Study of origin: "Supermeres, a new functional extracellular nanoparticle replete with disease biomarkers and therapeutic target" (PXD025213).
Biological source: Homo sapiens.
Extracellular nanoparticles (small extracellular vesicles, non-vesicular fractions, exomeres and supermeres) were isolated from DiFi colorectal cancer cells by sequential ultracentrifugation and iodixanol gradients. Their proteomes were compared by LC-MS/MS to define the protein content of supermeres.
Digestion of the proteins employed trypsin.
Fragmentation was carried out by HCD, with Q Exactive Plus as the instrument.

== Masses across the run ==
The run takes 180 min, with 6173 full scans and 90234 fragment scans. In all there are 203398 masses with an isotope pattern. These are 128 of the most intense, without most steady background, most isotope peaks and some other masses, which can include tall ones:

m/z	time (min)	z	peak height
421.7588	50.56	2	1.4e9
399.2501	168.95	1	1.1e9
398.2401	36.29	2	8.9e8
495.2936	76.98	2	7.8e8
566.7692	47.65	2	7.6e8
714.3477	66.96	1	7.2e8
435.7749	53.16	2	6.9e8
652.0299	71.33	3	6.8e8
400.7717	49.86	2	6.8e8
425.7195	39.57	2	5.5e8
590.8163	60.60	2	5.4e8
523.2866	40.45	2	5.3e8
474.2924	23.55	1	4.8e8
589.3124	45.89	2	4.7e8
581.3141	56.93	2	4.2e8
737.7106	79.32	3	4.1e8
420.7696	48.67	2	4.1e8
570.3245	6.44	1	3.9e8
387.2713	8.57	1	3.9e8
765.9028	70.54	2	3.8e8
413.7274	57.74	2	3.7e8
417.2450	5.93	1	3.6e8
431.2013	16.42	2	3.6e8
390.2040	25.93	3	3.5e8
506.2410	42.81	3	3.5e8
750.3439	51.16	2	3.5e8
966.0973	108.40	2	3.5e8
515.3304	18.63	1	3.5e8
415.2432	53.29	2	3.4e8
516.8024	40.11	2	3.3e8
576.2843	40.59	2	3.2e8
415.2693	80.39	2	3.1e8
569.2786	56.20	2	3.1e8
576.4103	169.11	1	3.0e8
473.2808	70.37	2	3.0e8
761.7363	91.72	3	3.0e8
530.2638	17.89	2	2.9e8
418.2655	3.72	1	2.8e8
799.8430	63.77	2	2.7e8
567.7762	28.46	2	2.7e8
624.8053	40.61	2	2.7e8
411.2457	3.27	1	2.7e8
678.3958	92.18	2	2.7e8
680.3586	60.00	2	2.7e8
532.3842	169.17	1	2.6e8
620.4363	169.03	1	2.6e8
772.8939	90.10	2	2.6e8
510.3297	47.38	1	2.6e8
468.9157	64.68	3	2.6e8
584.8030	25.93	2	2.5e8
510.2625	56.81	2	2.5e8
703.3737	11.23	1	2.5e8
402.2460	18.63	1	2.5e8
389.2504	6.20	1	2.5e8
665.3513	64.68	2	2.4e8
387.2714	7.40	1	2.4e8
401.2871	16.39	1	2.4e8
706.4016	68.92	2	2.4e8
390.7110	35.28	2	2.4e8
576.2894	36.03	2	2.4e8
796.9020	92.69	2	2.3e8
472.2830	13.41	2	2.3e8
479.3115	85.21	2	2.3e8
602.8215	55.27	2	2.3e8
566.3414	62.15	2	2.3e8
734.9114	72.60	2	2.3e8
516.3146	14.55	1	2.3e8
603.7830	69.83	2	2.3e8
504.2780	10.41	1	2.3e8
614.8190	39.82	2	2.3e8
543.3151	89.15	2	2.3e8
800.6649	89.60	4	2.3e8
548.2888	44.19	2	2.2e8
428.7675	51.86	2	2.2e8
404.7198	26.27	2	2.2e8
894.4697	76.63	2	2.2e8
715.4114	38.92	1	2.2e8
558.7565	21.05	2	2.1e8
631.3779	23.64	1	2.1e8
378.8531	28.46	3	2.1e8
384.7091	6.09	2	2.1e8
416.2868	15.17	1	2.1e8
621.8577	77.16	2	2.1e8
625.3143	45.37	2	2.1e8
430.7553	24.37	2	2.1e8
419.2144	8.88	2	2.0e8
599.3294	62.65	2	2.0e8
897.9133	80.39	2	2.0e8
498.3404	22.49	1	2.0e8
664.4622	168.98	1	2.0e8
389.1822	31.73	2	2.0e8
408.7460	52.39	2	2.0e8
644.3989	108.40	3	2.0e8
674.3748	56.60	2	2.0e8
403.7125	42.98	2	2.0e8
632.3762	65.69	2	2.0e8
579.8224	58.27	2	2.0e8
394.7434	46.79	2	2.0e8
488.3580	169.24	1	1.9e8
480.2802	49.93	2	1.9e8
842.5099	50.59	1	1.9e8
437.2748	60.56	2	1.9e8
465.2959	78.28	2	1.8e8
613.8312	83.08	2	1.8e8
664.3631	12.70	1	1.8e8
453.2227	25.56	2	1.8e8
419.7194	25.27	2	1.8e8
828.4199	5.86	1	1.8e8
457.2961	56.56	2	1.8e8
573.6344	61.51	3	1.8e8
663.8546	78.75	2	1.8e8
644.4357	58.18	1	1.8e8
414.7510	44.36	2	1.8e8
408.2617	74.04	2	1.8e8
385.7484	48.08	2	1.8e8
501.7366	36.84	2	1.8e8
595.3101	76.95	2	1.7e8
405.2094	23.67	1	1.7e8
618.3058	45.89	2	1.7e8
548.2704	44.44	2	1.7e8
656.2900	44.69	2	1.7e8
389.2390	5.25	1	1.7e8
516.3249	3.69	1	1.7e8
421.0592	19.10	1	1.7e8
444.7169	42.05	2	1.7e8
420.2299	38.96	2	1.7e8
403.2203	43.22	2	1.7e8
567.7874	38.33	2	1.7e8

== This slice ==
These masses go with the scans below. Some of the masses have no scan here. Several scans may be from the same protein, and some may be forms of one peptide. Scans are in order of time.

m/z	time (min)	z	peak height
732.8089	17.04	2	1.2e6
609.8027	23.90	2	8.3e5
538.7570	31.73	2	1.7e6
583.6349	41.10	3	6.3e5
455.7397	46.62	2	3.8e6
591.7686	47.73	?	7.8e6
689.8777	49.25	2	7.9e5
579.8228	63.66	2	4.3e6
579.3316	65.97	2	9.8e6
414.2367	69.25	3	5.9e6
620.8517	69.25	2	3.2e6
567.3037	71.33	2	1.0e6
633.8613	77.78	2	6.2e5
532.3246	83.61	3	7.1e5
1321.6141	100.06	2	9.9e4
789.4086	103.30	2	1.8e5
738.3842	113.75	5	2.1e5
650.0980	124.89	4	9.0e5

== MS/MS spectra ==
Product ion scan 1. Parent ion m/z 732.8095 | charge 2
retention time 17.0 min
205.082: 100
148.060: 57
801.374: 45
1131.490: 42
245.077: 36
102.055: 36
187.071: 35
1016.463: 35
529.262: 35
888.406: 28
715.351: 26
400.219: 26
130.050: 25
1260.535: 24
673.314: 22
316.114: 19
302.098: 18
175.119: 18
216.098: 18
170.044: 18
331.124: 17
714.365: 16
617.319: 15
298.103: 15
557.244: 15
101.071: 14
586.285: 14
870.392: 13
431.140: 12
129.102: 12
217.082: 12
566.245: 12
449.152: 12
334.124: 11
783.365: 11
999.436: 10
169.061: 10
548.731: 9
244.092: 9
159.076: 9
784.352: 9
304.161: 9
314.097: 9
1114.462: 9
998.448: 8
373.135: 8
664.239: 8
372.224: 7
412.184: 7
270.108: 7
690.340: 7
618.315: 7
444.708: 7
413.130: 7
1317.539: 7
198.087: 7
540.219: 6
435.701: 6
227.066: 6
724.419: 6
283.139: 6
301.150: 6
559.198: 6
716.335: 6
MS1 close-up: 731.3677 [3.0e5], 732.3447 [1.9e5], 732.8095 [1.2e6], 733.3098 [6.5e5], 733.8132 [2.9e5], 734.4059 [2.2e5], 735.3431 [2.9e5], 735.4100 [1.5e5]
Shortlist:
  KGDVEGSQSQDEGE (prob. 0.99)
Source protein: Structural maintenance of chromosomes protein 3 (SMC3, Q9UQE7)
Ions assigned:
mz,ion
148.06,y1
205.08,y2
334.12,y3
449.15,y4
664.24,y6
301.15,b3
400.22,b4
529.26,b5
586.29,b6
673.31,b7
801.37,b8
888.41,b9
444.71,b9 2+
1016.46,b10
1131.49,b11
566.25,b11 2+
1260.54,b12
130.05,y1-H2O
187.07,y2-H2O
316.11,y3-H2O
431.14,y4-H2O
559.20,y5-H2O
283.14,b3-H2O
783.37,b8-H2O
784.35,b8-NH3
870.39,b9-H2O
435.70,b9-H2O 2+
998.45,b10-H2O
999.44,b10-NH3
1114.46,b11-NH3
557.24,b11-H2O 2+
372.22,a4
198.09,internal SQ-H2O
216.10,internal SQ
217.08,internal DE-CO
227.07,internal DE-H2O
244.09,internal QD
245.08,internal DE
302.10,internal DEG
331.12,internal SQD
373.14,internal QDE
101.07,immonium Q
102.06,immonium E

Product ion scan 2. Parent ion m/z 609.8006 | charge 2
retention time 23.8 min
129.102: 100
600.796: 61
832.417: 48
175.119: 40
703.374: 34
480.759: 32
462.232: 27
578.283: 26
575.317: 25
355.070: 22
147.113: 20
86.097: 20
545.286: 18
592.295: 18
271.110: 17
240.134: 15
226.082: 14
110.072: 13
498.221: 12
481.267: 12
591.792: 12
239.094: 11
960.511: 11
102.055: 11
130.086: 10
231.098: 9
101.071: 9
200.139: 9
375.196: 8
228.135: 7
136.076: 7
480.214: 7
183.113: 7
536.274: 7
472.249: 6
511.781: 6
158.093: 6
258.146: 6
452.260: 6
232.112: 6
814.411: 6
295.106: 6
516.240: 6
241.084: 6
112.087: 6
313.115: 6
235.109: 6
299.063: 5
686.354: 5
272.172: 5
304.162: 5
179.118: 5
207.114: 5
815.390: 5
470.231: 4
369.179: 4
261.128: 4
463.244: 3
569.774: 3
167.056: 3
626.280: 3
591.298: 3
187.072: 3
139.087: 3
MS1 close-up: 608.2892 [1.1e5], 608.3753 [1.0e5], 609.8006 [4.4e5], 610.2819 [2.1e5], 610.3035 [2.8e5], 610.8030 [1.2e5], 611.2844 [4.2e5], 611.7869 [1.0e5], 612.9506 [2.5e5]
Shortlist:
  EEKEQLSAER (prob. 0.99)
Source protein: Structural maintenance of chromosomes protein 3 (SMC3, Q9UQE7)
Ions assigned:
mz,ion
175.12,y1
304.16,y2
375.20,y3
462.23,y4
575.32,y5
703.37,y6
832.42,y7
960.51,y8
480.76,y8 2+
545.29,y9 2+
158.09,y1-NH3
686.35,y6-NH3
814.41,y7-H2O
815.39,y7-NH3
472.25,y8-NH3 2+
536.27,y9-H2O 2+
241.08,b2-H2O
369.18,b3-H2O
498.22,b4-H2O
626.28,b5-H2O
102.06,a1
231.10,a2
600.80,prec-H2O 2+
240.13,internal EK-H2O
258.15,internal EK
86.10,immonium L/I
101.07,immonium Q
112.09,immonium R-NH3

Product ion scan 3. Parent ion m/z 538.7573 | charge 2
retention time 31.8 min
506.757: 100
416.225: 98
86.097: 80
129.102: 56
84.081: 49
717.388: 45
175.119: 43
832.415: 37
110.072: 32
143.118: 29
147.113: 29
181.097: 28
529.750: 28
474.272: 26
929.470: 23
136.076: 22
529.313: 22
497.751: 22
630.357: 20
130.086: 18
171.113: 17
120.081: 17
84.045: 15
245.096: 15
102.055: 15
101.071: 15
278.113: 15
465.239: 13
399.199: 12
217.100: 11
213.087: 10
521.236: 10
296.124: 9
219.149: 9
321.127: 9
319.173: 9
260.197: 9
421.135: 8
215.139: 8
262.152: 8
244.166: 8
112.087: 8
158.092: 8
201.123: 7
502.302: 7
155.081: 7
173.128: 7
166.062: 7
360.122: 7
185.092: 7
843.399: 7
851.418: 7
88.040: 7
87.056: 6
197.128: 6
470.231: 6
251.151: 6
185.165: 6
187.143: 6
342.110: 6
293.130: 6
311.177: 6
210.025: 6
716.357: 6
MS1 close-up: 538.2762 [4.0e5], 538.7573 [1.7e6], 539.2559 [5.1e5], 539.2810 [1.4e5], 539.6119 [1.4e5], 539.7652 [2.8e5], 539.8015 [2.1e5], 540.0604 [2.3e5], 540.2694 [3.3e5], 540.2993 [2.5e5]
Shortlist:
  M(+15.99)PDSTLPGSR (prob. 0.99)
Source protein: Prostaglandin F2 receptor negative regulator (PTGFRN, Q9P2B2)
Ions assigned:
mz,ion
175.12,y1
262.15,y2
319.17,y3
416.23,y4
529.31,y5
630.36,y6
717.39,y7
832.42,y8
929.47,y9
465.24,y9 2+
245.10,b2
360.12,b3
158.09,y1-NH3
399.20,y4-NH3
181.10,b2-CH4SO
296.12,b3-CH4SO
342.11,b3-H2O
217.10,a2
506.76,prec-CH4SO 2+
529.75,prec-H2O 2+
155.08,internal PG
185.09,internal PD-CO
187.14,internal TL-CO
197.13,internal TL-H2O
213.09,internal PD
215.14,internal TL
86.10,immonium L/I
88.04,immonium D
112.09,immonium R-NH3

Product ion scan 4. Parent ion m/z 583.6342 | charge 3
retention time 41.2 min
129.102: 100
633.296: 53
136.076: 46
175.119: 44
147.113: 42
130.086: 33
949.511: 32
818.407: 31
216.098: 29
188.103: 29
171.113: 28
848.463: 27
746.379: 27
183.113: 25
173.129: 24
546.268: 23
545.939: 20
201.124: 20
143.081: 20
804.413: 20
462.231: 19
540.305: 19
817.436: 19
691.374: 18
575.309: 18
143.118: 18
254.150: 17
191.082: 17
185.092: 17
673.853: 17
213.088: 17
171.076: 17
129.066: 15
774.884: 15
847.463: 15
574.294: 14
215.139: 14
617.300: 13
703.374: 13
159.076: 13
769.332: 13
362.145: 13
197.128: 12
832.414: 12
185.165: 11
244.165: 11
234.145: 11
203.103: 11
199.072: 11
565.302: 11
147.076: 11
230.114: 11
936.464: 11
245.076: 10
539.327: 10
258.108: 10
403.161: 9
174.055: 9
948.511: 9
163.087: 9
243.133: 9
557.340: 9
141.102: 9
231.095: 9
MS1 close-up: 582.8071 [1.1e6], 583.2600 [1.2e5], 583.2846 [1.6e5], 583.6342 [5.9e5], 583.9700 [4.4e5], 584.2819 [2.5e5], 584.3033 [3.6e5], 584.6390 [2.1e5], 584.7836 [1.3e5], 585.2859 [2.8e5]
Against scan 2, the neutral mass is about 530.29 Da heavier. Recurring here: scan 2's y1, y4, y5, y6 and y7.
Shortlist:
  ISAMKEEKEQLSAER (prob. 0.99)
Source protein: Structural maintenance of chromosomes protein 3 (SMC3, Q9UQE7)
Ions assigned:
mz,ion
175.12,y1
188.10,y3 2+
462.23,y4
575.31,y5
703.37,y6
832.41,y7
673.85,y11 2+
774.88,y13 2+
818.41,y14 2+
545.94,y14 3+
201.12,b2
183.11,b2-H2O
254.15,b3-H2O
173.13,a2
244.17,a3

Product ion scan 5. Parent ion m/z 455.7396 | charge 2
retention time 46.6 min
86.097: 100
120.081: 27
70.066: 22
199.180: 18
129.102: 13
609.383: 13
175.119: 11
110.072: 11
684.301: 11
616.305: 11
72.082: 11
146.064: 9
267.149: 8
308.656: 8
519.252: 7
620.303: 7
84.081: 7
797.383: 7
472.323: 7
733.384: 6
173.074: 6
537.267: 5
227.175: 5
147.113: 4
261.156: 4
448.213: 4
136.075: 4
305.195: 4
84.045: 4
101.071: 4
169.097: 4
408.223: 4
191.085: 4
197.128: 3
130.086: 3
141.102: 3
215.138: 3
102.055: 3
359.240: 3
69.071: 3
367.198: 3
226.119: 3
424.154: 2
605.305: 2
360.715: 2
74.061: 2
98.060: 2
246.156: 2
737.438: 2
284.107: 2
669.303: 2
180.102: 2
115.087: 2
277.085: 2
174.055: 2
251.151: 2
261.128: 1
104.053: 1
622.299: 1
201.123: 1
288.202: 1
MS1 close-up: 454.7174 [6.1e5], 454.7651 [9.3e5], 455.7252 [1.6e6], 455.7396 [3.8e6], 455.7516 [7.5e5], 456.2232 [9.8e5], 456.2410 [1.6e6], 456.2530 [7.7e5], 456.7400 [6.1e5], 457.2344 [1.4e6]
Shortlist:
  ILM(+15.99)EFNK (prob. 0.99)
Source protein: Structural maintenance of chromosomes protein 3 (SMC3, Q9UQE7)
Ions assigned:
mz,ion
147.11,y1
261.16,y2
408.22,y3
537.27,y4
684.30,y5
797.38,y6
227.18,b2
129.10,y1-H2O
130.09,y1-NH3
519.25,y4-H2O
620.30,y5-CH4SO
733.38,y6-CH4SO
199.18,a2
261.13,internal LM(+15.99)
277.09,internal M(+15.99)E
424.15,internal M(+15.99)EF
84.05,immonium E-H2O
84.08,immonium K-NH3
86.10,immonium L/I
102.06,immonium E
104.05,immonium M
120.08,immonium F

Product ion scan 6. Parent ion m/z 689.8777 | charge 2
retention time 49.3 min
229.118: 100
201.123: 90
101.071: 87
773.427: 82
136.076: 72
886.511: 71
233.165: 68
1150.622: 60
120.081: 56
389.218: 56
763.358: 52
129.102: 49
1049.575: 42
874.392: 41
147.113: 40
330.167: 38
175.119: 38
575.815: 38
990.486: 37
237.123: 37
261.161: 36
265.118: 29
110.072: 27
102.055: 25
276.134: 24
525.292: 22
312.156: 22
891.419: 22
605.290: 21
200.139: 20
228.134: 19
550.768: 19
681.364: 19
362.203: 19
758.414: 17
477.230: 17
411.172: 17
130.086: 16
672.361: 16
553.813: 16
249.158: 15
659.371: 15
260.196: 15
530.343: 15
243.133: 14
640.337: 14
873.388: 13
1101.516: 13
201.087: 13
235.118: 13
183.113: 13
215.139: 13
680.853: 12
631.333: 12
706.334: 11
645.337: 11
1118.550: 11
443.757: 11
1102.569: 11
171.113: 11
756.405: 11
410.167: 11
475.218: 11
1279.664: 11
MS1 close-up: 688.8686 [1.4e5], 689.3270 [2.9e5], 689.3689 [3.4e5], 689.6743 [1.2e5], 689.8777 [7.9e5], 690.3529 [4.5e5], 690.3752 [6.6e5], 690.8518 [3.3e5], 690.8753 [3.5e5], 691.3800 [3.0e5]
Shortlist:
  VETYLNENLRK (prob. 0.90)
Source protein: Structural maintenance of chromosomes protein 3 (SMC3, Q9UQE7)
Ions assigned:
mz,ion
147.11,y1
530.34,y4
773.43,y6
886.51,y7
443.76,y7 2+
1049.58,y8
525.29,y8 2+
1150.62,y9
575.82,y9 2+
1279.66,y10
640.34,y10 2+
229.12,b2
330.17,b3
129.10,y1-H2O
130.09,y1-NH3
756.41,y6-NH3
631.33,y10-H2O 2+
312.16,b3-H2O
475.22,b4-H2O
201.12,a2
200.14,internal LN-CO
228.13,internal LN
237.12,internal TY-CO
265.12,internal TY
102.06,immonium E
136.08,immonium Y

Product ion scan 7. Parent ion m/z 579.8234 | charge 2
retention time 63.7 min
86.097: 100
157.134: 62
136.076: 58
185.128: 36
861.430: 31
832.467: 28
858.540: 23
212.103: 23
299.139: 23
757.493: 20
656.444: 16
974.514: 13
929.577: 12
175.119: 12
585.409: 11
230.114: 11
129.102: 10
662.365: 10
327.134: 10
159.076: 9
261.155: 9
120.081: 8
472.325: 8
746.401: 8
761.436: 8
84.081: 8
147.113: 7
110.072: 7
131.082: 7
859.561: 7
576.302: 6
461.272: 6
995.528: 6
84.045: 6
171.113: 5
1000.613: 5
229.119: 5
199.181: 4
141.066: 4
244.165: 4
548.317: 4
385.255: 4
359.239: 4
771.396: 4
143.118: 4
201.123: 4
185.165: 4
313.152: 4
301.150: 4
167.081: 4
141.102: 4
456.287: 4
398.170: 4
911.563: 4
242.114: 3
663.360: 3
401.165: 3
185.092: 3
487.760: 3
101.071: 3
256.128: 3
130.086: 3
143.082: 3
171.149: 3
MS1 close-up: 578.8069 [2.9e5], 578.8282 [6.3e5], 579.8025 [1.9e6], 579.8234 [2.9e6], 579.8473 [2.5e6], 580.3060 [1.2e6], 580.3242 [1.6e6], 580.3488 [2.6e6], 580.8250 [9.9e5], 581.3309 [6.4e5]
Shortlist:
  AILN(+0.98)GIDSINK (prob. 0.99)
Source protein: Structural maintenance of chromosomes protein 3 (SMC3, Q9UQE7)
Ions assigned:
mz,ion
147.11,y1
261.16,y2
461.27,y4
576.30,y5
746.40,y7
861.43,y8
974.51,y9
487.76,y9 2+
185.13,b2
129.10,y1-H2O
130.09,y1-NH3
157.13,a2
401.17,internal N(+0.98)GID
84.08,immonium K-NH3
86.10,immonium L/I

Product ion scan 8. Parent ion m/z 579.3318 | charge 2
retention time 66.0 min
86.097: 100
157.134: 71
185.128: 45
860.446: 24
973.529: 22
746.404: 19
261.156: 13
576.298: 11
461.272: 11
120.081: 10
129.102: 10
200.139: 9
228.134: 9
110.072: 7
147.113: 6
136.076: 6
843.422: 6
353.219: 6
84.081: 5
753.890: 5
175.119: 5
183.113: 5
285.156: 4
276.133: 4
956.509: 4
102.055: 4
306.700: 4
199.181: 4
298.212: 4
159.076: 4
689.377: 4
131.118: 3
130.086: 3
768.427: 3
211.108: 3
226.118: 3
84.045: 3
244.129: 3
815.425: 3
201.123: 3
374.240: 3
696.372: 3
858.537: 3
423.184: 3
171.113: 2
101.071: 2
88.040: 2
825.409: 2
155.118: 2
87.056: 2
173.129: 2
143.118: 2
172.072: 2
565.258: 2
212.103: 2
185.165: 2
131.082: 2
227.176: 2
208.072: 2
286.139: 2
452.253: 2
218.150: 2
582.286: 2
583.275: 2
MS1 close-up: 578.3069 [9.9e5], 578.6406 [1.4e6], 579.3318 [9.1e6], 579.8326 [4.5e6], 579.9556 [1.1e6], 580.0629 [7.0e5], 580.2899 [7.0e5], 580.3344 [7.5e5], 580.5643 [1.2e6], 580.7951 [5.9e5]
Against scan 7, the neutral mass is about 0.98 Da lighter. The peaks in common include scan 7's b2, y1, y2, y4, y5 and y7. Shifted by that mass: scan 7's y8 to 860.45, y9 to 973.53.
Shortlist:
  AILNGIDSINK (prob. 0.99)
Source protein: Structural maintenance of chromosomes protein 3 (SMC3, Q9UQE7)
Ions assigned:
mz,ion
147.11,y1
261.16,y2
374.24,y3
461.27,y4
576.30,y5
689.38,y6
746.40,y7
860.45,y8
973.53,y9
185.13,b2
298.21,b3
129.10,y1-H2O
130.09,y1-NH3
244.13,y2-NH3
843.42,y8-NH3
956.51,y9-NH3
452.25,b5-NH3
157.13,a2
143.12,internal GI-CO
171.11,internal GI
172.07,internal NG
173.13,internal SI-CO
183.11,internal SI-H2O
199.18,internal IL-CO
200.14,internal LN-CO
201.12,internal SI
227.18,internal IL
228.13,internal LN
285.16,internal LNG
286.14,internal GID
84.08,immonium K-NH3
86.10,immonium L/I
87.06,immonium N
88.04,immonium D

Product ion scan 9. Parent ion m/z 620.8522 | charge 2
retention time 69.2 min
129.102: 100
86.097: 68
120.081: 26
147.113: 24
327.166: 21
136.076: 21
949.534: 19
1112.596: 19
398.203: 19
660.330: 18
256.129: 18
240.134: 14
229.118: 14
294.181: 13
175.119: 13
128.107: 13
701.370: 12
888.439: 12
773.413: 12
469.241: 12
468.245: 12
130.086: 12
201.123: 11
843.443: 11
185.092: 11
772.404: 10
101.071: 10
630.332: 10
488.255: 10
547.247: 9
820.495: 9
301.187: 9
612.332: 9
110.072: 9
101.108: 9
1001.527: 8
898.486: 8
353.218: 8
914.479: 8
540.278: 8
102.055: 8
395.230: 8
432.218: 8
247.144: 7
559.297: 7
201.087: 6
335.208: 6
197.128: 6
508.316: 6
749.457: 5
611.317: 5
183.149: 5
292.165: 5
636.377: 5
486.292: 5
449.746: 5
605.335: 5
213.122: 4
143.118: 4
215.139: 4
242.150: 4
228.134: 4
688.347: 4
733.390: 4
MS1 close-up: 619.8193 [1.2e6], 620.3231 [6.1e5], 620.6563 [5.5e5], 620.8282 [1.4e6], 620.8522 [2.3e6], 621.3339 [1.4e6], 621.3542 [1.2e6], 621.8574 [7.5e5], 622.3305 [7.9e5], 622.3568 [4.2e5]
Shortlist:
  KYEAIQLTFK (prob. 0.99)
Source protein: Structural maintenance of chromosomes protein 3 (SMC3, Q9UQE7)
Ions assigned:
mz,ion
147.11,y1
294.18,y2
395.23,y3
508.32,y4
636.38,y5
749.46,y6
820.50,y7
949.53,y8
1112.60,y9
292.17,b2
605.34,b5
733.39,b6
129.10,y1-H2O
130.09,y1-NH3
101.11,a1
612.33,prec-NH3 2+
86.10,immonium L/I
101.07,immonium Q
102.06,immonium E
120.08,immonium F
136.08,immonium Y

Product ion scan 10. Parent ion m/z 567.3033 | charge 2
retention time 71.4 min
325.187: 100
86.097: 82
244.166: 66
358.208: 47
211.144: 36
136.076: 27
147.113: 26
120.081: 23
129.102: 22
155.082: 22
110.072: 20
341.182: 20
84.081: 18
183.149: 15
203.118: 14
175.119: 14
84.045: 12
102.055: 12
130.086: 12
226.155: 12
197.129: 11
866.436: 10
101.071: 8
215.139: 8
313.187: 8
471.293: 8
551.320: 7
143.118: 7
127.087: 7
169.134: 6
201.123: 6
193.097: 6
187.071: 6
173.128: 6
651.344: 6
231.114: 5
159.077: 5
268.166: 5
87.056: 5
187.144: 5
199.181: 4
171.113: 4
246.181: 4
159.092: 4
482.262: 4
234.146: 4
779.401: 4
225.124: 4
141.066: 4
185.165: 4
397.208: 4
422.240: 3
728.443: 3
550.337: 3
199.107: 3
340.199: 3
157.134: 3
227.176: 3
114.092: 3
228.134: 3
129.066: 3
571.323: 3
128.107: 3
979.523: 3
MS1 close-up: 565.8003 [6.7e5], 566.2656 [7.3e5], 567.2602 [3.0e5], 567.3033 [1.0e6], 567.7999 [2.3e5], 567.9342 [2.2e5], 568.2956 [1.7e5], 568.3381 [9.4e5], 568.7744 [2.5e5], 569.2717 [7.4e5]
Shortlist:
  (+26.02)-AGLSQSLFER (prob. 0.45)
Source protein: Regulator of nonsense transcripts 1 (UPF1, Q92900), if the peptide is right
Ions assigned:
mz,ion
175.12,y1
651.34,y5
779.40,y6
866.44,y7
979.52,y8
155.08,b2
268.17,b3
127.09,a2
84.05,immonium E-H2O
86.10,immonium L/I
101.07,immonium Q
102.06,immonium E
120.08,immonium F

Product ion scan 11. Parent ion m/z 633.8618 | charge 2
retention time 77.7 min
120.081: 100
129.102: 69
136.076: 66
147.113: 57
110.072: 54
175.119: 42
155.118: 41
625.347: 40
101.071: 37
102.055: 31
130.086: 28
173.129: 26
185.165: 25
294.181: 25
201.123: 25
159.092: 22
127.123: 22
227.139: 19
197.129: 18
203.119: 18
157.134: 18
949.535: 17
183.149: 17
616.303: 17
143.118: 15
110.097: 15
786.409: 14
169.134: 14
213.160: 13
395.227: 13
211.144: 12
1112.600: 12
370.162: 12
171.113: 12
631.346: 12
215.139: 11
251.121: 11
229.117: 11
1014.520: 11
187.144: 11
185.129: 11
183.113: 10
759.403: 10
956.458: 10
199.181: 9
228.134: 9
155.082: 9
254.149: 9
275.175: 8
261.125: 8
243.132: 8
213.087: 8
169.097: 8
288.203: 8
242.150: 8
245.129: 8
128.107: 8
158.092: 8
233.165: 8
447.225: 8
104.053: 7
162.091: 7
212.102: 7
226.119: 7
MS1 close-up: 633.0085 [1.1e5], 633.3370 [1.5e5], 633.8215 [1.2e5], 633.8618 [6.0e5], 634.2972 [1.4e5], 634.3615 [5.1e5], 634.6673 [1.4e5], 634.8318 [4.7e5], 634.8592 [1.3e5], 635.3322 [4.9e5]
Against scan 9, this peptide measures about 26.02 Da heavier. The peaks in common include scan 9's y1, y2, y3, y8 and y9. Shifted by that mass: scan 9's b5 to 631.35, b6 to 759.40.
Shortlist:
  (+26.02)-KYEAIQLTFK (prob. 0.85)
Source protein: Structural maintenance of chromosomes protein 3 (SMC3, Q9UQE7)
Ions assigned:
mz,ion
147.11,y1
294.18,y2
395.23,y3
949.54,y8
1112.60,y9
155.12,b1
447.23,b3
631.35,b5
759.40,b6
129.10,y1-H2O
130.09,y1-NH3
127.12,a1
625.35,prec-NH3 2+
101.07,immonium Q
102.06,immonium E
120.08,immonium F
136.08,immonium Y

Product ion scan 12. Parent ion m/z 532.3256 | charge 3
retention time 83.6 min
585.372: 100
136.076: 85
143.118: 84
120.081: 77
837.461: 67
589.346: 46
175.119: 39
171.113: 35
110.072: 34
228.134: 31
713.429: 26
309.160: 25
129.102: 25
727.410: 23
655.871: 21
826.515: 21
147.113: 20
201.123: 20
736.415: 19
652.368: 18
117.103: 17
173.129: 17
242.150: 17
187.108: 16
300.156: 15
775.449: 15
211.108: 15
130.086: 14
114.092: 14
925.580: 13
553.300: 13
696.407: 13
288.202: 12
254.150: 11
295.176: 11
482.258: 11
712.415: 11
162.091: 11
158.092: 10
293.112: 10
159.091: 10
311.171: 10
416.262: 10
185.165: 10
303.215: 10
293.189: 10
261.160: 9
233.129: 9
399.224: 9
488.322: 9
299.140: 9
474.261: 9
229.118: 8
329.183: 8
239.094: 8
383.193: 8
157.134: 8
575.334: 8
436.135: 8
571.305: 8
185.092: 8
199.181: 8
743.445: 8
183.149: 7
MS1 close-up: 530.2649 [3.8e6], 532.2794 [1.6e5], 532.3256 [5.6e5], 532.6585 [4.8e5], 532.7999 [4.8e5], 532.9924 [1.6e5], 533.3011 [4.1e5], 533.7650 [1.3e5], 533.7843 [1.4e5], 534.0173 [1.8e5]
Shortlist: none found

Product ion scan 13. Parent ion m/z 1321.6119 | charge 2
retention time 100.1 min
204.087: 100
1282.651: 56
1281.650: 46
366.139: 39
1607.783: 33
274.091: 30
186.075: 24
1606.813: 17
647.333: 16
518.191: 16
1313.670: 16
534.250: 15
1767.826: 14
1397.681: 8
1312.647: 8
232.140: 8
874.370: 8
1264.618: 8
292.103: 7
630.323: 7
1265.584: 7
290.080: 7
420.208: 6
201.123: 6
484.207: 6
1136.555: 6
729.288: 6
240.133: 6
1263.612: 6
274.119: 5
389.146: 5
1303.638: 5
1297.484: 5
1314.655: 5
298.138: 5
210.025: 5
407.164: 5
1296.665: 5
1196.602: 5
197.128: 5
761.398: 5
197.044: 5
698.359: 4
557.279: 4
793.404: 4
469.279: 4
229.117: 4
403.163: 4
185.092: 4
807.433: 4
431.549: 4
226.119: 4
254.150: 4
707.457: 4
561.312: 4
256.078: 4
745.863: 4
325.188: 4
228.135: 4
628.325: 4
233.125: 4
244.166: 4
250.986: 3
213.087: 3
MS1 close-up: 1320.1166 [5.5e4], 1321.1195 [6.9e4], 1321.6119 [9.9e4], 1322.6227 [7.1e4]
Shortlist:
  DLC(+57.02)ELNEC(+57.02)PLDPGGYFIINGSEK with an M+2 precursor (prob. 0.90)
Source protein: DNA-directed RNA polymerase II subunit RPB2 (POLR2B, P30876)
Ions assigned:
mz,ion
420.21,y4
534.25,y5
647.33,y6
1281.65,y12
1606.81,y15
229.12,b2
389.15,b3
518.19,b4
874.37,b7
1263.61,y12-H2O
1264.62,y12-NH3
201.12,a2
403.16,internal LC(+57.02)E
1282.65,y12 isotope

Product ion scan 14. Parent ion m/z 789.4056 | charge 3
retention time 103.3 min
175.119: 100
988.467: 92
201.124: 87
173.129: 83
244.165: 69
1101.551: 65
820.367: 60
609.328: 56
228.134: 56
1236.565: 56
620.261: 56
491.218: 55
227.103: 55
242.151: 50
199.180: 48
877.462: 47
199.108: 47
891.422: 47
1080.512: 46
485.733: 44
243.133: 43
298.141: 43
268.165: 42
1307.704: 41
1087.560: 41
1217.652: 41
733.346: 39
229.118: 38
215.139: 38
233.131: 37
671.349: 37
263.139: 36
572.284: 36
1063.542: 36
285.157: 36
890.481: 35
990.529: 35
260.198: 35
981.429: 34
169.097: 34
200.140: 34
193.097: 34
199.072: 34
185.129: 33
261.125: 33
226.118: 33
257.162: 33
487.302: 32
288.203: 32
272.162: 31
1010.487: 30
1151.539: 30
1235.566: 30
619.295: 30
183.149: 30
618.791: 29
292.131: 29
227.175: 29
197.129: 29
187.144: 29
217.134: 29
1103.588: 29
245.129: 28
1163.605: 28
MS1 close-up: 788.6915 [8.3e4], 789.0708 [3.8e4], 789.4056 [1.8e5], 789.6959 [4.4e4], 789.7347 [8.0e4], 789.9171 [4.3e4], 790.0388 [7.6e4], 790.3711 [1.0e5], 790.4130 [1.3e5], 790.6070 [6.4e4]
Shortlist:
  RSDNVVTSELLAVM(+15.99)DGDWTLK with an M+1 precursor (prob. 0.85)
Source protein: Prostaglandin F2 receptor negative regulator (PTGFRN, Q9P2B2)
Ions assigned:
mz,ion
260.20,y2
981.43,y8
491.22,y8 2+
1080.51,y9
1151.54,y10
572.28,b5
671.35,b6
988.47,b9
1101.55,b10
485.73,b9-H2O 2+

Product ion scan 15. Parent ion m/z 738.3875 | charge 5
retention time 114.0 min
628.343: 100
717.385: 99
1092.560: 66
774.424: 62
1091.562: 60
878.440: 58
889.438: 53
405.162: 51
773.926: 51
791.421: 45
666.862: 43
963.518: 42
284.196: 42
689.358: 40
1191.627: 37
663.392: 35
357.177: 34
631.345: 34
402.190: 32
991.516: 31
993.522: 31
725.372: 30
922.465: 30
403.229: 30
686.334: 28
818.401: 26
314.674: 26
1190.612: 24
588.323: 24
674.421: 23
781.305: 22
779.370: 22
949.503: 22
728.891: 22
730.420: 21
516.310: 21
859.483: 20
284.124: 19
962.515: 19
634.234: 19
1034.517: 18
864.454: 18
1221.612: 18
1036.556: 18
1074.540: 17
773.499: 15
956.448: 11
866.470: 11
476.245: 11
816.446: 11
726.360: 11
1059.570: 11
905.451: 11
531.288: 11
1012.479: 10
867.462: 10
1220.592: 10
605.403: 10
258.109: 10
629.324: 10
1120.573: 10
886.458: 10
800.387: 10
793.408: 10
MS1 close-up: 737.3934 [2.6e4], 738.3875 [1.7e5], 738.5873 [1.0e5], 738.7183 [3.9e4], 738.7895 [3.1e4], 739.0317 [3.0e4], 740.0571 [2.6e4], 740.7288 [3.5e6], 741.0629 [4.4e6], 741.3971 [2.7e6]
Shortlist:
  LDQVEQELNELRETEGGTVLTATTSELEAINKR with an M+1 precursor (prob. 0.50)
  LDQVEQELN(+0.98)ELRETEGGTVLTATTSELEAINKR (prob. 0.05)
The 1 Da shift has two readings: isotope or deamidation.
Source protein: Structural maintenance of chromosomes protein 3 (SMC3, Q9UQE7), if the peptide is right
Ions assigned, taking the likeliest candidate:
mz,ion
730.42,y6
1059.57,y9
631.35,y11 2+
666.86,y12 2+
717.39,y13 2+
773.93,y14 2+
357.18,b3
725.37,b12-H2O 2+
1012.48,b18-H2O 2+
774.42,y14 2+ isotope

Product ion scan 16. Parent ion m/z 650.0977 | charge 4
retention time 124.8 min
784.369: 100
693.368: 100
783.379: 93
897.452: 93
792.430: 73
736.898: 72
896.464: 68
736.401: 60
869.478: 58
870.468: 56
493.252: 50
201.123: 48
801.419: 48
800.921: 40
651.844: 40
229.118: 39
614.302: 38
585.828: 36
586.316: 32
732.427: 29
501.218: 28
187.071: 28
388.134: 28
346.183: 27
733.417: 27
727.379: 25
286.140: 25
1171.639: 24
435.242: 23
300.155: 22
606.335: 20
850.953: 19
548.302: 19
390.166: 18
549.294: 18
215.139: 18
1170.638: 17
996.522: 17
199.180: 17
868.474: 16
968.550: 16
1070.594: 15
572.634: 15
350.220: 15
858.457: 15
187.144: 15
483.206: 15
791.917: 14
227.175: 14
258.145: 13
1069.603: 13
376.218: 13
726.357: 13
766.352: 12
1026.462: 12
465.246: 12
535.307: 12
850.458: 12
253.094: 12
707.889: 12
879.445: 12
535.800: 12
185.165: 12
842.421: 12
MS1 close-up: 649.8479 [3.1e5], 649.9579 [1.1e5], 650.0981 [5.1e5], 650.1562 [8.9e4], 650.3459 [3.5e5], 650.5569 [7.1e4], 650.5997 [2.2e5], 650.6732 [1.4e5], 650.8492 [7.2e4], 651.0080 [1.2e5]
Shortlist: no reliable match

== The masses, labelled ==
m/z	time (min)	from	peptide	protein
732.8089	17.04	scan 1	KGDVEGSQSQDEGE	SMC3
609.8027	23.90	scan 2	EEKEQLSAER	SMC3
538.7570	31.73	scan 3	M(+15.99)PDSTLPGSR	PTGFRN
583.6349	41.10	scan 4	ISAMKEEKEQLSAER	SMC3
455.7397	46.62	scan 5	ILM(+15.99)EFNK	SMC3
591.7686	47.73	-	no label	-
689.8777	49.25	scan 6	VETYLNENLRK	SMC3
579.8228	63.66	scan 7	AILN(+0.98)GIDSINK	SMC3
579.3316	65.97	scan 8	AILNGIDSINK	SMC3
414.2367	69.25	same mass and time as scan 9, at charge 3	KYEAIQLTFK	SMC3
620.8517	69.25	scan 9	KYEAIQLTFK	SMC3
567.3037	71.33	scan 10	(+26.02)-AGLSQSLFER (only a guess)	UPF1, if the peptide is right
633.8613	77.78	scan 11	(+26.02)-KYEAIQLTFK	SMC3
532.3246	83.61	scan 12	no label	-
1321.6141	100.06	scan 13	DLC(+57.02)ELNEC(+57.02)PLDPGGYFIINGSEK with an M+2 precursor	POLR2B
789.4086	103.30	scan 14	RSDNVVTSELLAVM(+15.99)DGDWTLK with an M+1 precursor	PTGFRN
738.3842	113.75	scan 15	LDQVEQELNELRETEGGTVLTATTSELEAINKR with an M+1 precursor (uncertain)	SMC3, if the peptide is right
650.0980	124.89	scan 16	no label	-

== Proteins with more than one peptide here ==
- Scans 1, 2, 4, 5, 6, 7, 8, 9 and 11: 7 peptides of Structural maintenance of chromosomes protein 3 (SMC3, Q9UQE7). These scans cover residues 281-295, 504-514, 572-578, 828-838, 1025-1034 and 1059-1072 of its 1217 residues. Scan 15 may belong here too.
- Scans 3 and 14: 2 peptides of Prostaglandin F2 receptor negative regulator (PTGFRN, Q9P2B2). These scans cover residues 320-329 and 454-474 of its 879 residues.